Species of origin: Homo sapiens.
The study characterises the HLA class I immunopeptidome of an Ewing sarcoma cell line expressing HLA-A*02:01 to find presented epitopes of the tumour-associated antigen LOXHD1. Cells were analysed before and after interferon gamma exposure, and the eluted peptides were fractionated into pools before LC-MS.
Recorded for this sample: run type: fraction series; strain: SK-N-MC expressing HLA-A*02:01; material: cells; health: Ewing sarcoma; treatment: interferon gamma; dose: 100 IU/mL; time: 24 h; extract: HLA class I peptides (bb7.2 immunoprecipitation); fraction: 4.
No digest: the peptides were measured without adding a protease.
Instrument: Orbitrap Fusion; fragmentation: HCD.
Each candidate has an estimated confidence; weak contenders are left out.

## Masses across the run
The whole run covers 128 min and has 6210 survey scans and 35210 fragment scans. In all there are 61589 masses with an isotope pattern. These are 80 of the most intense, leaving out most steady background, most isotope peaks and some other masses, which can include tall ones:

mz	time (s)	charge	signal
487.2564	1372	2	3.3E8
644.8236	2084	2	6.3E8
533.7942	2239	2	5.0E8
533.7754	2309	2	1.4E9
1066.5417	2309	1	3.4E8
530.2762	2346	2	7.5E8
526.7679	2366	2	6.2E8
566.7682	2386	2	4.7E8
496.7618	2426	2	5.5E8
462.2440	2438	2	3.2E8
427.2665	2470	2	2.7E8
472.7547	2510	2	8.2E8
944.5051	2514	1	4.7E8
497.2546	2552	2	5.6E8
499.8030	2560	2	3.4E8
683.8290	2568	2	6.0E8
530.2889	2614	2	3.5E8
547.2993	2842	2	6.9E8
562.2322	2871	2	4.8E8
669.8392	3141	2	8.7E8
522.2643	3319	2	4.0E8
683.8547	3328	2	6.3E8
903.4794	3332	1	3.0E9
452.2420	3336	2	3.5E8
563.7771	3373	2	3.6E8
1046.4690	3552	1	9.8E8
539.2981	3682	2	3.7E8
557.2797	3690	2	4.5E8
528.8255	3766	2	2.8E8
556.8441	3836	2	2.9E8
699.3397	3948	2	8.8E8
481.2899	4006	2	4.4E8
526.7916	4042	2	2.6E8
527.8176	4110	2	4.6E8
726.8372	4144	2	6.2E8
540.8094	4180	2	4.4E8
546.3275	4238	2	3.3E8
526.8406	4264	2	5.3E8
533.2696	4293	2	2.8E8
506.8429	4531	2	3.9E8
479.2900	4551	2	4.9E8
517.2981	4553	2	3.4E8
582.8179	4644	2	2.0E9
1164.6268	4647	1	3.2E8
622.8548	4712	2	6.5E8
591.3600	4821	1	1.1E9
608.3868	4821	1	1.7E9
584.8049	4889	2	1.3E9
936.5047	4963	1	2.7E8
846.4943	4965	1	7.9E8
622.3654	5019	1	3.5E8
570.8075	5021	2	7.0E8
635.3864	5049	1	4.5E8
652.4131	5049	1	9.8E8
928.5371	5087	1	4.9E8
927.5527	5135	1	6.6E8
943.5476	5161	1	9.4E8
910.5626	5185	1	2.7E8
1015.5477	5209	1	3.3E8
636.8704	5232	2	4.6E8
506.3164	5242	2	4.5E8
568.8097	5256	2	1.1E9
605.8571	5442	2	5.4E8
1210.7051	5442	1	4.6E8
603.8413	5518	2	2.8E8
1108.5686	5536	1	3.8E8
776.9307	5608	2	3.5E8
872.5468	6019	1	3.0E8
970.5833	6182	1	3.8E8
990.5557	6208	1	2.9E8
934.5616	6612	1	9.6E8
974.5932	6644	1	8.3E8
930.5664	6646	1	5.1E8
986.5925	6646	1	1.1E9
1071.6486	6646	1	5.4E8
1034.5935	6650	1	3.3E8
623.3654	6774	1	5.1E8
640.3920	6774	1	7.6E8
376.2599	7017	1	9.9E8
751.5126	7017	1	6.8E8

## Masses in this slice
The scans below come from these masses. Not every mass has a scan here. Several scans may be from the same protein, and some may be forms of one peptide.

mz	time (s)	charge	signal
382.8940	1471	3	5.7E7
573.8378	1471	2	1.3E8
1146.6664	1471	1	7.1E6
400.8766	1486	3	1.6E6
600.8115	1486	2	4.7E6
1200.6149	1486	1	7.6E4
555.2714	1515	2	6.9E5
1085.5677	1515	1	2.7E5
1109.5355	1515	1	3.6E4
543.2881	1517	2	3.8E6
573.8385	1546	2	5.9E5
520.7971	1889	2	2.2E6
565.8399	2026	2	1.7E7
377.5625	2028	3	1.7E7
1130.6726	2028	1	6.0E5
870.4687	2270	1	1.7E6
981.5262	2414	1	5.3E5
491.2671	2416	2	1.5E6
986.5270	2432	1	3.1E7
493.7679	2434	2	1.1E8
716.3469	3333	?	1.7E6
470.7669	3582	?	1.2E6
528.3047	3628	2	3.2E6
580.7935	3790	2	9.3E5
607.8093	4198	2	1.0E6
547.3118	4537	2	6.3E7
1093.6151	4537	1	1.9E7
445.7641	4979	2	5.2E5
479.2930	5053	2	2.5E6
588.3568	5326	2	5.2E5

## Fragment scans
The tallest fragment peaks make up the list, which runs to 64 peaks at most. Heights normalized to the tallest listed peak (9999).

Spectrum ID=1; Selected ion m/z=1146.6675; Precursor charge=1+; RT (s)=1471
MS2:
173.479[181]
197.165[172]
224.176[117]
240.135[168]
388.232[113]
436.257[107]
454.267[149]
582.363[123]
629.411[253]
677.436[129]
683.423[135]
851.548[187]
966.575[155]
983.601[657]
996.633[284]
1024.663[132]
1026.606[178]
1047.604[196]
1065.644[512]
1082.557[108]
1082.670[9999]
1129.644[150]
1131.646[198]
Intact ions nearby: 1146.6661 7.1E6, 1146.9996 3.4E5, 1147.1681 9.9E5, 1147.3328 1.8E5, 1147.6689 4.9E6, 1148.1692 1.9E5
Explained peaks:
y3	388.232
b4-CH4SO	454.267
b5-CH4SO	582.363
y5	629.411
b7-CH4SO	851.548
prec-CH4SO	1082.670
prec-NH3	1129.644
Ranking: {"KIM[Oxidation]EKIRNV": "90%"}
Source protein: Schlafen family member 11 (SLFN11, Q7Z7L1) (or a close relative)

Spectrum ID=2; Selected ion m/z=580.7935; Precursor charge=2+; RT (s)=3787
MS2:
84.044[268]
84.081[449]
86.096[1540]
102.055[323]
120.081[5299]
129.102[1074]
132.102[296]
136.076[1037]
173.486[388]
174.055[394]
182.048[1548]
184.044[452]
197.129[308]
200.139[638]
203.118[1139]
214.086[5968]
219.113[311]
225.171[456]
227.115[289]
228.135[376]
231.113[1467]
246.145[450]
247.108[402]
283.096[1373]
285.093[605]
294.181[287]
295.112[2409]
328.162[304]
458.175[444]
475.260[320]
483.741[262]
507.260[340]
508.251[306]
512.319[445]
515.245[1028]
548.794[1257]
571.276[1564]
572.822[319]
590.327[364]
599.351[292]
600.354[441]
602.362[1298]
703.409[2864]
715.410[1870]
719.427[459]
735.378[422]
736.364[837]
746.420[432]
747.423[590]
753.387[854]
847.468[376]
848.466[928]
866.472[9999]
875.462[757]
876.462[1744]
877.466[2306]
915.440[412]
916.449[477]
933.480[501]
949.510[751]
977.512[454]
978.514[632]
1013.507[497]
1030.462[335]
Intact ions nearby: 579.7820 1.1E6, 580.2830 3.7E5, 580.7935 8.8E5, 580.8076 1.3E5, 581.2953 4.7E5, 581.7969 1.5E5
Explained peaks:
immonium L/I	86.096
immonium F	120.081
y1	132.102
immonium Y	136.076
y2-H2O	228.135
b2-CH4SO	231.113
y2	246.145
b2	295.112
b3	458.175
y8-CH4SO++	475.260
y8++	507.260
int. YTSR	508.251
b8++	515.245
prec-CH4SO++	548.794
y5	602.362
y6	703.409
y7-H2O	848.466
y7	866.472
b7	915.440
b7 iso1	916.449
y8-CH4SO	949.510
y8	1013.507
Ranking: {"FM[Oxidation]YTSRLNL": "99%"}
Source protein: B-cell lymphoma 6 protein (BCL6, P41182)

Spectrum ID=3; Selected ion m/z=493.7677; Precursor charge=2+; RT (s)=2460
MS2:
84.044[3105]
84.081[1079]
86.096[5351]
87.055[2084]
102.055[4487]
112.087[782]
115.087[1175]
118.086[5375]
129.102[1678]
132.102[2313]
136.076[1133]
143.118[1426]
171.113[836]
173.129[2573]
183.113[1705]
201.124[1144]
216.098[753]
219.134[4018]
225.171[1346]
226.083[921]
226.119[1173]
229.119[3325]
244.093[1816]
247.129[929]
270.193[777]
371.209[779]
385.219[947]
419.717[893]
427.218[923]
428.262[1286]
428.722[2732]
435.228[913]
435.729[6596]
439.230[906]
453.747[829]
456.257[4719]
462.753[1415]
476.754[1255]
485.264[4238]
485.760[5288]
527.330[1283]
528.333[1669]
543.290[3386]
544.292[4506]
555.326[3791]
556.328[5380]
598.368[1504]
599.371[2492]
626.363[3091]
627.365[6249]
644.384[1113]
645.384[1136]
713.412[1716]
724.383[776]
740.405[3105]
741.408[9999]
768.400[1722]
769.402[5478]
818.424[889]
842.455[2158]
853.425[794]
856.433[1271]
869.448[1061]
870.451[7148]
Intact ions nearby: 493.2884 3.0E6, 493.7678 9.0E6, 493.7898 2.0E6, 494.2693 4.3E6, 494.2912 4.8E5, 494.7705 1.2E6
Explained peaks:
immonium E-H2O	84.044
immonium L/I	86.096
immonium N	87.055
immonium E	102.055
immonium R-NH3	112.087
y1	118.086
y2-H2O	229.119
y2	247.129
b2	270.193
a4	428.262
b8++	435.228
b4-NH3	439.230
b4	456.257
a5	527.330
b5	555.326
a6	598.368
b6	626.363
b7	740.405
b8	869.448
Ranking: {"RLGEVANEV": "99%"}
Source protein: Golgi-associated RAB2 interactor protein 5A (GARIN5A, Q6IPT2)

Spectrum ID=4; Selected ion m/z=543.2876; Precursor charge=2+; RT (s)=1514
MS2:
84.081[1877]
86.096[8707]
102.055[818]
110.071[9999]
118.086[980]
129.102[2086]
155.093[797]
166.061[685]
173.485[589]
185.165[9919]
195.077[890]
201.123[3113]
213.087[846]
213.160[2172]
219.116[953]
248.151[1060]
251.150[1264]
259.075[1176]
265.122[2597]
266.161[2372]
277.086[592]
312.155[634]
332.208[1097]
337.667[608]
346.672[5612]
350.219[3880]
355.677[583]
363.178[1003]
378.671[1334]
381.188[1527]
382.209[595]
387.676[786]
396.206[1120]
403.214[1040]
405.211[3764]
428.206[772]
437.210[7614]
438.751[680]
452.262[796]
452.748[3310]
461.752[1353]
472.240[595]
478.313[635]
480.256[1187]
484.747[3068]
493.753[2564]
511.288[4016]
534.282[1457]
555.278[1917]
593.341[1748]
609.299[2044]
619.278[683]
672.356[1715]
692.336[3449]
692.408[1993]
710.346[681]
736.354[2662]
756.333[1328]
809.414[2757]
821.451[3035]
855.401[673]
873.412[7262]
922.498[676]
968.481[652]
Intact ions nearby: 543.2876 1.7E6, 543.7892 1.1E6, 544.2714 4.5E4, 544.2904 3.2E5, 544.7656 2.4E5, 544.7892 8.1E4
Explained peaks:
immonium K-NH3	84.081
immonium L/I	86.096
immonium E	102.055
immonium H	110.071
y1	118.086
a2	185.165
y2-CH4SO	201.123
b2	213.160
int. IH	251.150
int. EM[Oxidation]-H2O	259.075
y2	265.122
int. HK	266.161
int. EM[Oxidation]	277.086
b3-H2O	332.208
b3	350.219
int. HKD	381.188
y7-CH4SO++	405.211
y7-H2O++	428.206
y7++	437.210
y8-CH4SO++	461.752
int. KDVE	472.240
b4	478.313
int. HKDV	480.256
b8++	484.747
y8++	493.753
prec-CH4SO++	511.288
prec-H2O++	534.282
b5	593.341
y6-CH4SO	672.356
b6	692.408
y6	736.354
y7-CH4SO	809.414
b7	821.451
y7-H2O	855.401
y7	873.412
y8-CH4SO	922.498
b8	968.481
Ranking: {"VIHKDVEM[Oxidation]V": "99%"}
Source protein: NF-kappa-B inhibitor beta (NFKBIB, Q15653)

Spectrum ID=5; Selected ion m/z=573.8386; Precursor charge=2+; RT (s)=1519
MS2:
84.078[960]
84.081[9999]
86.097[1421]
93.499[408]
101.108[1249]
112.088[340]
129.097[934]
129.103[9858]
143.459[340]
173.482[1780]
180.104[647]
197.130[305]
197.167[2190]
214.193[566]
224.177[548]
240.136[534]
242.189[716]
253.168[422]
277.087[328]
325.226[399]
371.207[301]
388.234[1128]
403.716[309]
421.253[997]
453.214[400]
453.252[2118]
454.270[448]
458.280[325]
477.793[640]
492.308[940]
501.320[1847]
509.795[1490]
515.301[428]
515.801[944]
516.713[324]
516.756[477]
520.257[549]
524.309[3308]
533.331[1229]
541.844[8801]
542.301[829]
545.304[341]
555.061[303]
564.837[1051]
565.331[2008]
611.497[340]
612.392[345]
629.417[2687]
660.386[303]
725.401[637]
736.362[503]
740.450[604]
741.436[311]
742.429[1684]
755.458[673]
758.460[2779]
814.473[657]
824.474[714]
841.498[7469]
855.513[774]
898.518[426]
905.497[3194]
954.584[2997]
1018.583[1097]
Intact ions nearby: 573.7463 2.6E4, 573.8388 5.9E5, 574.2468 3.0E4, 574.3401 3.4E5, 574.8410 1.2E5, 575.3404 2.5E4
Explained peaks:
immonium K-NH3	84.081
immonium L/I	86.097
a1	101.108
immonium R-NH3	112.088
a2	214.193
b2-H2O	224.177
b2	242.189
b3-CH4SO	325.226
y3-NH3	371.207
y3	388.234
y7-CH4SO++	421.253
y7++	453.252
b4-CH4SO	454.270
b7++	458.280
y8-CH4SO++	477.793
y4	501.320
y8++	509.795
b8++	515.301
prec-CH4SO++	541.844
prec-H2O++	564.837
prec-NH3++	565.331
y5-NH3	612.392
y5	629.417
y6-H2O	740.450
b6-H2O	741.436
b6-NH3	742.429
y6	758.460
y7-CH4SO	841.498
y7	905.497
y8-CH4SO	954.584
y8	1018.583
Ranking: {"KIM[Oxidation]EKIRNV": "99%"}
Source protein: Schlafen family member 11 (SLFN11, Q7Z7L1) (or a close relative)

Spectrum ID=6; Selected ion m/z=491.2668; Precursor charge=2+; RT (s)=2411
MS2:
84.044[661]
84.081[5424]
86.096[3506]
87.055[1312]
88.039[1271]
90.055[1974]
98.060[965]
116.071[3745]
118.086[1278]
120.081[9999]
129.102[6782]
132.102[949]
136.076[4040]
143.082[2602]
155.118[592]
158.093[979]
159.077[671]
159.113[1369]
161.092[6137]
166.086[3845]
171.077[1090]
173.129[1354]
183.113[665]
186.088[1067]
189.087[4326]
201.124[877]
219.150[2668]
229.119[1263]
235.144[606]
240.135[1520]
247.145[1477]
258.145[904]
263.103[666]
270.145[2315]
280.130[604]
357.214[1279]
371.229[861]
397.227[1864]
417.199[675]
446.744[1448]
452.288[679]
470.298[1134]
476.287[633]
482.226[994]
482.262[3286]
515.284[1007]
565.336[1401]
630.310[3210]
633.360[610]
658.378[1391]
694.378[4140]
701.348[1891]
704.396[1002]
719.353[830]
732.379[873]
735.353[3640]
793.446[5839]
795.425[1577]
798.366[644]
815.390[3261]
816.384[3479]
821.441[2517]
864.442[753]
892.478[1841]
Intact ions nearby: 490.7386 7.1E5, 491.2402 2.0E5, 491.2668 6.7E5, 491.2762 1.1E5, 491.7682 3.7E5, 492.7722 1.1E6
Explained peaks:
immonium E-H2O	84.044
immonium K-NH3	84.081
immonium L/I	86.096
y1	90.055
immonium Y	136.076
y2-H2O	143.082
y2	161.092
b2-H2O	171.077
b2	189.087
b3-H2O	270.145
int. VEK	357.214
int. EKL	371.229
y7++	397.227
b4	417.199
b8++	446.744
int. VEKL	470.298
int. KLYA	476.287
prec-H2O++	482.262
y5	565.336
b6	658.378
y6	694.378
y7	793.446
b7	821.441
b8	892.478
Ranking: {"STVEKLYAA": "99%"}
Source protein: NF-kappa-B inhibitor beta (NFKBIB, Q15653)

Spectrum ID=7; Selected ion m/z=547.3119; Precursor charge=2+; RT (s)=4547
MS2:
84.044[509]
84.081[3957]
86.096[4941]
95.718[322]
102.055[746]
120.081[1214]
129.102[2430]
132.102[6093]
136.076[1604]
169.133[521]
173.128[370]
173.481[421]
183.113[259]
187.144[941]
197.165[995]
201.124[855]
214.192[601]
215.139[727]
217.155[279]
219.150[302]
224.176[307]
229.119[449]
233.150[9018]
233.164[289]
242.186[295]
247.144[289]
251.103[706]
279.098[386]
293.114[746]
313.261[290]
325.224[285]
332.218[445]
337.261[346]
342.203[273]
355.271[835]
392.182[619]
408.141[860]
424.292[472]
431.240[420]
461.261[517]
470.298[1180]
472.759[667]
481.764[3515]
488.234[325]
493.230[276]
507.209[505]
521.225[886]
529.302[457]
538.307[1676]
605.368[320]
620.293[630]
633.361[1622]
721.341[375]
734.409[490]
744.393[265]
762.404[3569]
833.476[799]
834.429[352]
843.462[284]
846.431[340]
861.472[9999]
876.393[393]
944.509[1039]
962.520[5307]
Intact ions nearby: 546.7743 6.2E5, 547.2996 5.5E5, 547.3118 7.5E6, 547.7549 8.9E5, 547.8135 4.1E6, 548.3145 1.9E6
Explained peaks:
immonium E-H2O	84.044
immonium K-NH3	84.081
immonium L/I	86.096
immonium E	102.055
y1	132.102
immonium Y	136.076
int. VT-CO	173.128
int. VT-H2O	183.113
int. VT	201.124
a2	214.192
y2-H2O	215.139
b2-H2O	224.176
int. LD	229.119
y2	233.150
b2	242.186
int. DY-CO	251.103
int. DY	279.098
int. YE	293.114
y3	332.218
b3-H2O	337.261
int. ILD	342.203
b3	355.271
int. LDY	392.182
int. DYE	408.141
b7++	431.240
y4	461.261
b4	470.298
b8-H2O++	472.759
b8++	481.764
int. YEVT	493.230
int. DYEV	507.209
int. LDYE	521.225
prec-H2O++	538.307
a5	605.368
b5	633.361
y6-H2O	721.341
a6	734.409
b6-H2O	744.393
b6	762.404
a7	833.476
y7-H2O	834.429
b7-H2O	843.462
b7	861.472
b8-H2O	944.509
b8	962.520
Ranking: {"KILDYEVTL": "99%"}
Source protein: Interleukin-6 receptor subunit beta (IL6ST, P40189)

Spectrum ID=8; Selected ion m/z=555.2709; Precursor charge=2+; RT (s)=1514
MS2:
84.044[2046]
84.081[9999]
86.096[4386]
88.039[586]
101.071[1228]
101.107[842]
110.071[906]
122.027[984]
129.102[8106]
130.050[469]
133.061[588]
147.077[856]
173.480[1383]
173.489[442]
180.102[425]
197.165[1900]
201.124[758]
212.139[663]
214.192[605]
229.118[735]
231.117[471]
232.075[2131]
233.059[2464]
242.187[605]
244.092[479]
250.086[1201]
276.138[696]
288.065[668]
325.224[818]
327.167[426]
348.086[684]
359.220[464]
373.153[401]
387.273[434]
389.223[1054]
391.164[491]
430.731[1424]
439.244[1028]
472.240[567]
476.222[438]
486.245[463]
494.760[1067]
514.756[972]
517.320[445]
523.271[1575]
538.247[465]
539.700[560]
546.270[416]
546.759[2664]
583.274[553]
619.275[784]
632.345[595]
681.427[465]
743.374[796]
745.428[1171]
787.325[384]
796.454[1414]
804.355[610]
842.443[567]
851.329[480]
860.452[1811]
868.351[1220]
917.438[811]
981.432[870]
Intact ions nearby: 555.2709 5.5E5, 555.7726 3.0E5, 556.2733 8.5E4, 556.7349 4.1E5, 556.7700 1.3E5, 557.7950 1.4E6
Explained peaks:
immonium Q-NH3	84.044
immonium K-NH3	84.081
immonium L/I	86.096
immonium D	88.039
immonium Q	101.071
a1	101.107
y1	122.027
a2	214.192
y2-H2O	232.075
y2-NH3	233.059
b2	242.187
y2	250.086
b3-CH4SO	325.224
y3-NH3	348.086
b3	389.223
int. M[Oxidation]KD	391.164
b7++	430.731
int. KDLD	472.240
b8-NH3++	486.245
b8++	494.760
b4	517.320
prec-CH4SO++	523.271
prec-H2O++	546.270
prec-NH3++	546.759
b5	632.345
b6-CH4SO	681.427
b6	745.428
b7-CH4SO	796.454
y7-CH4SO	804.355
b7-H2O	842.443
y7-NH3	851.329
b7	860.452
y7	868.351
y8-CH4SO	917.438
y8	981.432
Ranking: {"KIM[Oxidation]KDLDQC": "99%"}
Source protein: Protein S100-A10 (S100A10, P60903)

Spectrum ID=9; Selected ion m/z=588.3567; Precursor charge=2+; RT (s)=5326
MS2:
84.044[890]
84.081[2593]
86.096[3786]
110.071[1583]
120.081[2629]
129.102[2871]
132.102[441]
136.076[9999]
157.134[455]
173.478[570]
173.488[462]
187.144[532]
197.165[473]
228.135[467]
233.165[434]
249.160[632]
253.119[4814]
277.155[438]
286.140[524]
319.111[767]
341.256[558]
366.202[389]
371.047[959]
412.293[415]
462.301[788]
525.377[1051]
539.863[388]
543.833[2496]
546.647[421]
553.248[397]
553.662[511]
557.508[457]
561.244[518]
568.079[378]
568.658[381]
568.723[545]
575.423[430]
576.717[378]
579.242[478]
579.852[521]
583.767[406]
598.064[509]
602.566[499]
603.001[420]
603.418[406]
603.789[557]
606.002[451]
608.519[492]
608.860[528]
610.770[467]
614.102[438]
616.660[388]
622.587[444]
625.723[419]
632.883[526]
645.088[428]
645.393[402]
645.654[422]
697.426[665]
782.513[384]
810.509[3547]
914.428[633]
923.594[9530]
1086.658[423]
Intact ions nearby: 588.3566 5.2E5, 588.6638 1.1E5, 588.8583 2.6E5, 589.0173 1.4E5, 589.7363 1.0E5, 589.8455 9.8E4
Explained peaks:
immonium K-NH3	84.081
immonium L/I	86.096
immonium Y	136.076
int. LY-CO	249.160
y2	253.119
int. LY	277.155
int. LDG	286.140
b3	341.256
y3	366.202
b4	412.293
b9++	462.301
b5	525.377
b10++	543.833
b7	697.426
a8	782.513
b8	810.509
b9	923.594
b10	1086.658
Ranking: {"KLVALDGLLYA": "99%"}
Source protein: Kelch domain-containing protein 7B (KLHDC7B, Q96G42)

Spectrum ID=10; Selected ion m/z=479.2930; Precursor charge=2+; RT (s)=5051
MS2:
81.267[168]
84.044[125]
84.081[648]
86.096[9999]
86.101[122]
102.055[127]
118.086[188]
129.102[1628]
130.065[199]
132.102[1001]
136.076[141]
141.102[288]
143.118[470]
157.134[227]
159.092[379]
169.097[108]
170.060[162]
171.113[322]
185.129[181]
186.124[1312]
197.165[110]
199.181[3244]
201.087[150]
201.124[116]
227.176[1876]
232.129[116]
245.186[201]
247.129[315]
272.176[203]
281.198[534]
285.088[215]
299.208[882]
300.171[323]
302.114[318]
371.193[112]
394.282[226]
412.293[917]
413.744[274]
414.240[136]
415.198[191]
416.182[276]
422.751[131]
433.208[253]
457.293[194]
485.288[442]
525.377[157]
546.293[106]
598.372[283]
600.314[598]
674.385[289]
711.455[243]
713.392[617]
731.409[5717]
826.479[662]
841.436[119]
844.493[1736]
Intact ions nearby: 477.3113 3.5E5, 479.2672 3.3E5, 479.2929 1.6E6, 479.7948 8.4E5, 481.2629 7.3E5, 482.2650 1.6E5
Explained peaks:
immonium K-NH3	84.081
immonium L/I	86.096
y1	132.102
int. LG-CO	143.118
immonium W	159.092
int. LG	171.113
int. GK	186.124
a2	199.181
b2	227.176
y2	247.129
int. IW-CO	272.176
int. LGK	299.208
int. IW	300.171
int. WD	302.114
b4-H2O	394.282
b4	412.293
b7++	413.744
y7-NH3++	414.240
y3-H2O	415.198
y7++	422.751
y3	433.208
int. GKIW	485.288
b5	525.377
y4	546.293
y5	674.385
b6	711.455
y6-H2O	713.392
y6	731.409
b7	826.479
y7	844.493
Ranking: {"ILGKIWDL": "99%"}
Source protein: Epidermal growth factor receptor substrate 15-like 1 (EPS15L1, Q9UBC2) (or a close relative)

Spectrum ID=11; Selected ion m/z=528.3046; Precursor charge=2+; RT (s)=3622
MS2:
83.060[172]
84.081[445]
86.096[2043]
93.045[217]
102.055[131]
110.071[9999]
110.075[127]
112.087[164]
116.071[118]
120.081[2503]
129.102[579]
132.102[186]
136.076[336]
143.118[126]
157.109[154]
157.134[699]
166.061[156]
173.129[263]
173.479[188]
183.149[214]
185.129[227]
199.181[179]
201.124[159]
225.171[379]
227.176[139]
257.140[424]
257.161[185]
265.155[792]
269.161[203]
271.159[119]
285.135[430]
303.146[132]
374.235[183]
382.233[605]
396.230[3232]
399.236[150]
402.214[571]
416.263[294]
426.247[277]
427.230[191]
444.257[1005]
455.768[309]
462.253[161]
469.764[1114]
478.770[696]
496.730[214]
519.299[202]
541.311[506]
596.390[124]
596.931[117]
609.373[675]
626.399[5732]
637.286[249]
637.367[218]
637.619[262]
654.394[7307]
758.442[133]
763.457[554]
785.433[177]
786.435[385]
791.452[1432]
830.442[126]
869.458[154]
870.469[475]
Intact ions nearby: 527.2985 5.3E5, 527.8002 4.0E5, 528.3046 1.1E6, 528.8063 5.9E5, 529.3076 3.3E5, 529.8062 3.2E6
Explained peaks:
immonium L/I	86.096
immonium H	110.071
immonium R-NH3	112.087
immonium F	120.081
int. LS-CO	173.129
int. LS	201.124
int. HF-CO	257.140
y2	265.155
b5++	271.159
int. HF	285.135
b7++	396.230
y3	402.214
a4	416.263
b4-H2O	426.247
b4-NH3	427.230
b4	444.257
b8++	469.764
prec-H2O++	519.299
b5	541.311
a6	626.399
b6-NH3	637.367
b6	654.394
a7	763.457
b7	791.452
Ranking: {"RLSSPLHFV": "99%"}
Source protein: Reticulophagy regulator 2 (RETREG2, Q8NC44)

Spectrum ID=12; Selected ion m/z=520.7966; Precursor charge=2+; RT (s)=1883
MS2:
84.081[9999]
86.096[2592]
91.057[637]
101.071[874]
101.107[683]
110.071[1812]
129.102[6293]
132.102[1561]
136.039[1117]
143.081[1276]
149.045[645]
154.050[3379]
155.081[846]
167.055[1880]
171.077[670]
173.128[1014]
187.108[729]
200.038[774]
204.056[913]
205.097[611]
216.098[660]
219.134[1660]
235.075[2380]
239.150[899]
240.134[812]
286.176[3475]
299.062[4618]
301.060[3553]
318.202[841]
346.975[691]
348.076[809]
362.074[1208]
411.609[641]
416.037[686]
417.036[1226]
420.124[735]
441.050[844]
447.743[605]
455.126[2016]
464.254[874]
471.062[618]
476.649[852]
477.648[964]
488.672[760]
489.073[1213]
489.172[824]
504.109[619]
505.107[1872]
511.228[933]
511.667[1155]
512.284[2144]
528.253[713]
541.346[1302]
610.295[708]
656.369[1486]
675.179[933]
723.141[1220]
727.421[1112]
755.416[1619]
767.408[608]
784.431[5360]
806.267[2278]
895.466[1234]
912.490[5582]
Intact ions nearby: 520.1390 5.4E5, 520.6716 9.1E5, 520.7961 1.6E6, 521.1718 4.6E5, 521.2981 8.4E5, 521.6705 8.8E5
Explained peaks:
immonium K-NH3	84.081
immonium L/I	86.096
immonium Q	101.071
a1	101.107
y1	132.102
b2-H2O	239.150
b2-NH3	240.134
y3	286.176
y8-H2O++	447.743
prec-NH3++	512.284
int. QQDR	528.253
y5	541.346
y6	656.369
a6	727.421
b6	755.416
y7-NH3	767.408
y7	784.431
y8-NH3	895.466
y8	912.490
Ranking: {"KQQDRVPGL": "99%"}
Source protein: Kinesin-like protein KIF18B (KIF18B, Q86Y91)

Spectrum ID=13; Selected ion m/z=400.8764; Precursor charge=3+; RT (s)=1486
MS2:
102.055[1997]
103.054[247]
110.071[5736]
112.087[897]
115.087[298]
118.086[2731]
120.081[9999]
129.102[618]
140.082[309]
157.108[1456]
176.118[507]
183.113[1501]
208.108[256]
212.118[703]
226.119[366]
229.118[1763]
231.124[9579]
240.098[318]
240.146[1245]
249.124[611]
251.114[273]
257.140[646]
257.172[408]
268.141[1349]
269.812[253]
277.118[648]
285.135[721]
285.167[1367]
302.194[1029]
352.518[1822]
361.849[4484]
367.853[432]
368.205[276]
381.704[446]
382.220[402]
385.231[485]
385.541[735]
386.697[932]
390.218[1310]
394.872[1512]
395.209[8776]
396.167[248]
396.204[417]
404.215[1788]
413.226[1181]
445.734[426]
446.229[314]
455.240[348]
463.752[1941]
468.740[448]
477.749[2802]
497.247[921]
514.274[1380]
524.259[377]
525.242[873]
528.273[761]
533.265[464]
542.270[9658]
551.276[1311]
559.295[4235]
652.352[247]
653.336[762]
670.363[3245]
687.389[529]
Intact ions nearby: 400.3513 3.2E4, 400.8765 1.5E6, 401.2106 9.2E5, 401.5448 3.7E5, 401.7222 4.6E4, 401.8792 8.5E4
Explained peaks:
immonium E	102.055
immonium H	110.071
immonium R-NH3	112.087
y1	118.086
immonium F	120.081
y2-H2O	229.118
int. FE-CO	249.124
int. HF-CO	257.140
a2	257.172
b2-NH3	268.141
int. FE	277.118
int. HF	285.135
b2	285.167
a3	385.231
prec-H2O+++	394.872
b6++	404.215
b3	413.226
b7-H2O++	468.740
b7++	477.749
a4	514.274
b4-H2O	524.259
b4-NH3	525.242
b8-H2O++	533.265
b4	542.270
b5-H2O	652.352
b5-NH3	653.336
b5	670.363
Ranking: {"RQQEKHFEV": "99%"}
Source protein: Kinesin-like protein KIF18B (KIF18B, Q86Y91)

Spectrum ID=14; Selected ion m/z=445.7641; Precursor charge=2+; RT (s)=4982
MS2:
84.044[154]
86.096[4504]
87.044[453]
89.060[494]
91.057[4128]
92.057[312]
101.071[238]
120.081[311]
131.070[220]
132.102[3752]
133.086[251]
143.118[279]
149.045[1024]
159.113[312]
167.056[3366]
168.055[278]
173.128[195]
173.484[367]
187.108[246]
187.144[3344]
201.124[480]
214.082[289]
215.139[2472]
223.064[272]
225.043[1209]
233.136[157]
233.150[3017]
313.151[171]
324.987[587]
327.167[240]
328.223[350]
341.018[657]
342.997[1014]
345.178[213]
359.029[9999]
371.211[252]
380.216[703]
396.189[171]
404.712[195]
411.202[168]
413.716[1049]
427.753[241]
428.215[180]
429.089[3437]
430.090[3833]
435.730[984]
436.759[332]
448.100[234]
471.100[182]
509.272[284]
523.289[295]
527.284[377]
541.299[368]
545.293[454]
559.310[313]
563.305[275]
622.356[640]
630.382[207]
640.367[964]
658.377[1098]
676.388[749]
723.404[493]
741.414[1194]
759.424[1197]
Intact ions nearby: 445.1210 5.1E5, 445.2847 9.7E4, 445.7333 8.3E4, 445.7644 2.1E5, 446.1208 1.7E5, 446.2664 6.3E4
Explained peaks:
immonium L/I	86.096
y1	132.102
a2	187.144
b2	215.139
y2	233.150
b3	328.223
int. LSGS	345.178
prec-H2O++	436.759
b6-H2O	541.299
y6-H2O	545.293
b6	559.310
y6	563.305
a7	630.382
b7-H2O	640.367
b7	658.377
y7	676.388
b8-H2O	741.414
b8	759.424
Ranking: {"TLLSGSVTL": "99%"}
Source protein: Sphingosine 1-phosphate receptor 2 (S1PR2, O95136)

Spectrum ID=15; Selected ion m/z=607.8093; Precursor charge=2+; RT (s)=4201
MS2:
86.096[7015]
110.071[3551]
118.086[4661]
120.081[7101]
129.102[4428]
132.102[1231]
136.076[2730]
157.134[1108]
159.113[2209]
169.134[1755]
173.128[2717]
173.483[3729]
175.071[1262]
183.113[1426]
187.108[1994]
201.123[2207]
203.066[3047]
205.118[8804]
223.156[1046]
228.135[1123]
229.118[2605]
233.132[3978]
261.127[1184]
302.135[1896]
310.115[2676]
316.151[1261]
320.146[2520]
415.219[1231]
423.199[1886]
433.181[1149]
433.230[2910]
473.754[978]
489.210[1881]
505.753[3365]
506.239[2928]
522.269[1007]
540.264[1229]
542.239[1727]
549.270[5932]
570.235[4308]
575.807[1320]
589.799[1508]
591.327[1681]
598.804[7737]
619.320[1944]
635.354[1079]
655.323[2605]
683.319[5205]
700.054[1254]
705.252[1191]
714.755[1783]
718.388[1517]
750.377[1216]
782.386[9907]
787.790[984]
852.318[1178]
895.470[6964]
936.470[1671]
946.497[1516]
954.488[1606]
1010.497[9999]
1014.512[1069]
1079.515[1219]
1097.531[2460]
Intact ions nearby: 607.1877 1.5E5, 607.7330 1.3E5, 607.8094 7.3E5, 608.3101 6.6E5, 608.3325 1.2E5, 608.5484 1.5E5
Explained peaks:
immonium L/I	86.096
immonium H	110.071
y1	118.086
int. DS-CO	175.071
y2-H2O	187.108
int. LD-CO	201.123
int. DS	203.066
y2	205.118
int. LD	229.118
a2	233.132
b2	261.127
y3-H2O	302.135
int. GDH	310.115
int. LDS	316.151
y3	320.146
y4-H2O	415.219
int. LGDH	423.199
y4	433.230
b9++	505.753
b5-CH4SO	506.239
b10-H2O++	540.264
a5	542.239
b10++	549.270
b5	570.235
prec-CH4SO++	575.807
prec-H2O++	598.804
b6-CH4SO	619.320
a6	655.323
b6	683.319
b7-CH4SO	718.388
b7	782.386
b8	895.470
b9-CH4SO	946.497
y9	954.488
b9	1010.497
b10-H2O	1079.515
b10	1097.531
Ranking: {"M[Oxidation]LGDHIVLDSV": "99%"}
Source protein: Schlafen family member 11 (SLFN11, Q7Z7L1)

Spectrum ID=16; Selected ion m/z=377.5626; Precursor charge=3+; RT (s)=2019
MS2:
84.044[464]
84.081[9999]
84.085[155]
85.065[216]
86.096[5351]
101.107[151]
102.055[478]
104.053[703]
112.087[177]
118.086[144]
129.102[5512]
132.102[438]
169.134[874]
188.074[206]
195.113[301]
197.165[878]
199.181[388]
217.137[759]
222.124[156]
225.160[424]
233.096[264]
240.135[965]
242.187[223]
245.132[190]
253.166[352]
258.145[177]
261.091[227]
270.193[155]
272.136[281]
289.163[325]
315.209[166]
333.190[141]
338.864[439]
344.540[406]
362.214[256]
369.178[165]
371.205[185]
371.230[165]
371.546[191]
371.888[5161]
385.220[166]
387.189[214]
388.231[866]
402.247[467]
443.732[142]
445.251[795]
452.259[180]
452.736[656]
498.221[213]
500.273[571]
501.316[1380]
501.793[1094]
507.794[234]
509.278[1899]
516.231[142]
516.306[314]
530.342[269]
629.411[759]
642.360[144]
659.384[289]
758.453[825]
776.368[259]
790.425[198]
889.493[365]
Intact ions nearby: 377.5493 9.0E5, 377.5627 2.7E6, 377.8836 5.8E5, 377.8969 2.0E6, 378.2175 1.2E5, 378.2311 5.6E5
Compared with scan 5, the neutral mass is about 16.00 Da lighter. Recurring here: scan 5's b2, y3, y4, y5 and y6. Shifted by that mass, divided by the ion's charge: that scan's y7 to 889.493, y7++ to 445.251, y8++ to 501.793.
Explained peaks:
immonium E-H2O	84.044
immonium K-NH3	84.081
immonium L/I	86.096
a1	101.107
immonium E	102.055
immonium M	104.053
immonium R-NH3	112.087
y1	118.086
b2-NH3	225.160
b2	242.187
y5++	315.209
y3-NH3	371.205
int. EKI	371.230
prec-NH3+++	371.888
y3	388.231
y7++	445.251
y4	501.316
y8++	501.793
y5	629.411
y6	758.453
y7	889.493
Ranking: {"KIMEKIRNV": "99%"}
Source protein: Schlafen family member 11 (SLFN11, Q7Z7L1) (or a close relative)

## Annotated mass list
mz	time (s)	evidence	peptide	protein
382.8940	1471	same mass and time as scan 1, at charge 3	KIM[Oxidation]EKIRNV	SLFN11 (or a close relative)
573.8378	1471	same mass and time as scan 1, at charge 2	KIM[Oxidation]EKIRNV	SLFN11 (or a close relative)
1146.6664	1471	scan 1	KIM[Oxidation]EKIRNV	SLFN11 (or a close relative)
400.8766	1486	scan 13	RQQEKHFEV	KIF18B
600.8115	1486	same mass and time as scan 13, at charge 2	RQQEKHFEV	KIF18B
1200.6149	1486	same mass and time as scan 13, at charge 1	RQQEKHFEV	KIF18B
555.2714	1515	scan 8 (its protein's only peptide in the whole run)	KIM[Oxidation]KDLDQC	S100A10 (rests on one peptide)
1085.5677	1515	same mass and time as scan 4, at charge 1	VIHKDVEM[Oxidation]V	NFKBIB
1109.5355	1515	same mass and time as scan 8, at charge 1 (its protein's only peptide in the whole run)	KIM[Oxidation]KDLDQC	S100A10 (rests on one peptide)
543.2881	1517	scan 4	VIHKDVEM[Oxidation]V	NFKBIB
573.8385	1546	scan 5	KIM[Oxidation]EKIRNV	SLFN11 (or a close relative)
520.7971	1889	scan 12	KQQDRVPGL	KIF18B
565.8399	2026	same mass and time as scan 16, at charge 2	KIMEKIRNV	SLFN11 (or a close relative)
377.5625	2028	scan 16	KIMEKIRNV	SLFN11 (or a close relative)
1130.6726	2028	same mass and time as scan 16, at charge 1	KIMEKIRNV	SLFN11 (or a close relative)
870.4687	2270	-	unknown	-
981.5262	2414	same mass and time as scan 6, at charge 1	STVEKLYAA	NFKBIB
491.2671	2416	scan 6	STVEKLYAA	NFKBIB
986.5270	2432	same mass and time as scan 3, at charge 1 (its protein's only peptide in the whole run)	RLGEVANEV	GARIN5A (rests on one peptide)
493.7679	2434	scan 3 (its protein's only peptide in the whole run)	RLGEVANEV	GARIN5A (rests on one peptide)
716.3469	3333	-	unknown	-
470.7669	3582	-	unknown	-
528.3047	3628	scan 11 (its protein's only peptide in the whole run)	RLSSPLHFV	RETREG2 (rests on one peptide)
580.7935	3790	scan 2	FM[Oxidation]YTSRLNL	BCL6
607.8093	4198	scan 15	M[Oxidation]LGDHIVLDSV	SLFN11
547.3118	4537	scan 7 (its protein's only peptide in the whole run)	KILDYEVTL	IL6ST (rests on one peptide)
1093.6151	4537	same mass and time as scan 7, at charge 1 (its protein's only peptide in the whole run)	KILDYEVTL	IL6ST (rests on one peptide)
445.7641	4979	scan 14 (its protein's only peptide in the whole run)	TLLSGSVTL	S1PR2 (rests on one peptide)
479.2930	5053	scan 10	ILGKIWDL	EPS15L1 (or a close relative)
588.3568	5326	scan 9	KLVALDGLLYA	KLHDC7B

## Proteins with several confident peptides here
- Scans 1, 5, 15 and 16: 2 peptides of Schlafen family member 11 (SLFN11, Q7Z7L1). These scans cover residues 611-619 and 844-854 of its 901 residues. 1 of the peptides could also come from a close relative.
- Scans 4 and 6: 2 peptides of NF-kappa-B inhibitor beta (NFKBIB, Q15653). These scans cover residues 108-116 and 215-223 of its 356 residues.
- Scans 12 and 13: 2 peptides of Kinesin-like protein KIF18B (KIF18B, Q86Y91). These scans cover residues 143-151 and 233-241 of its 852 residues.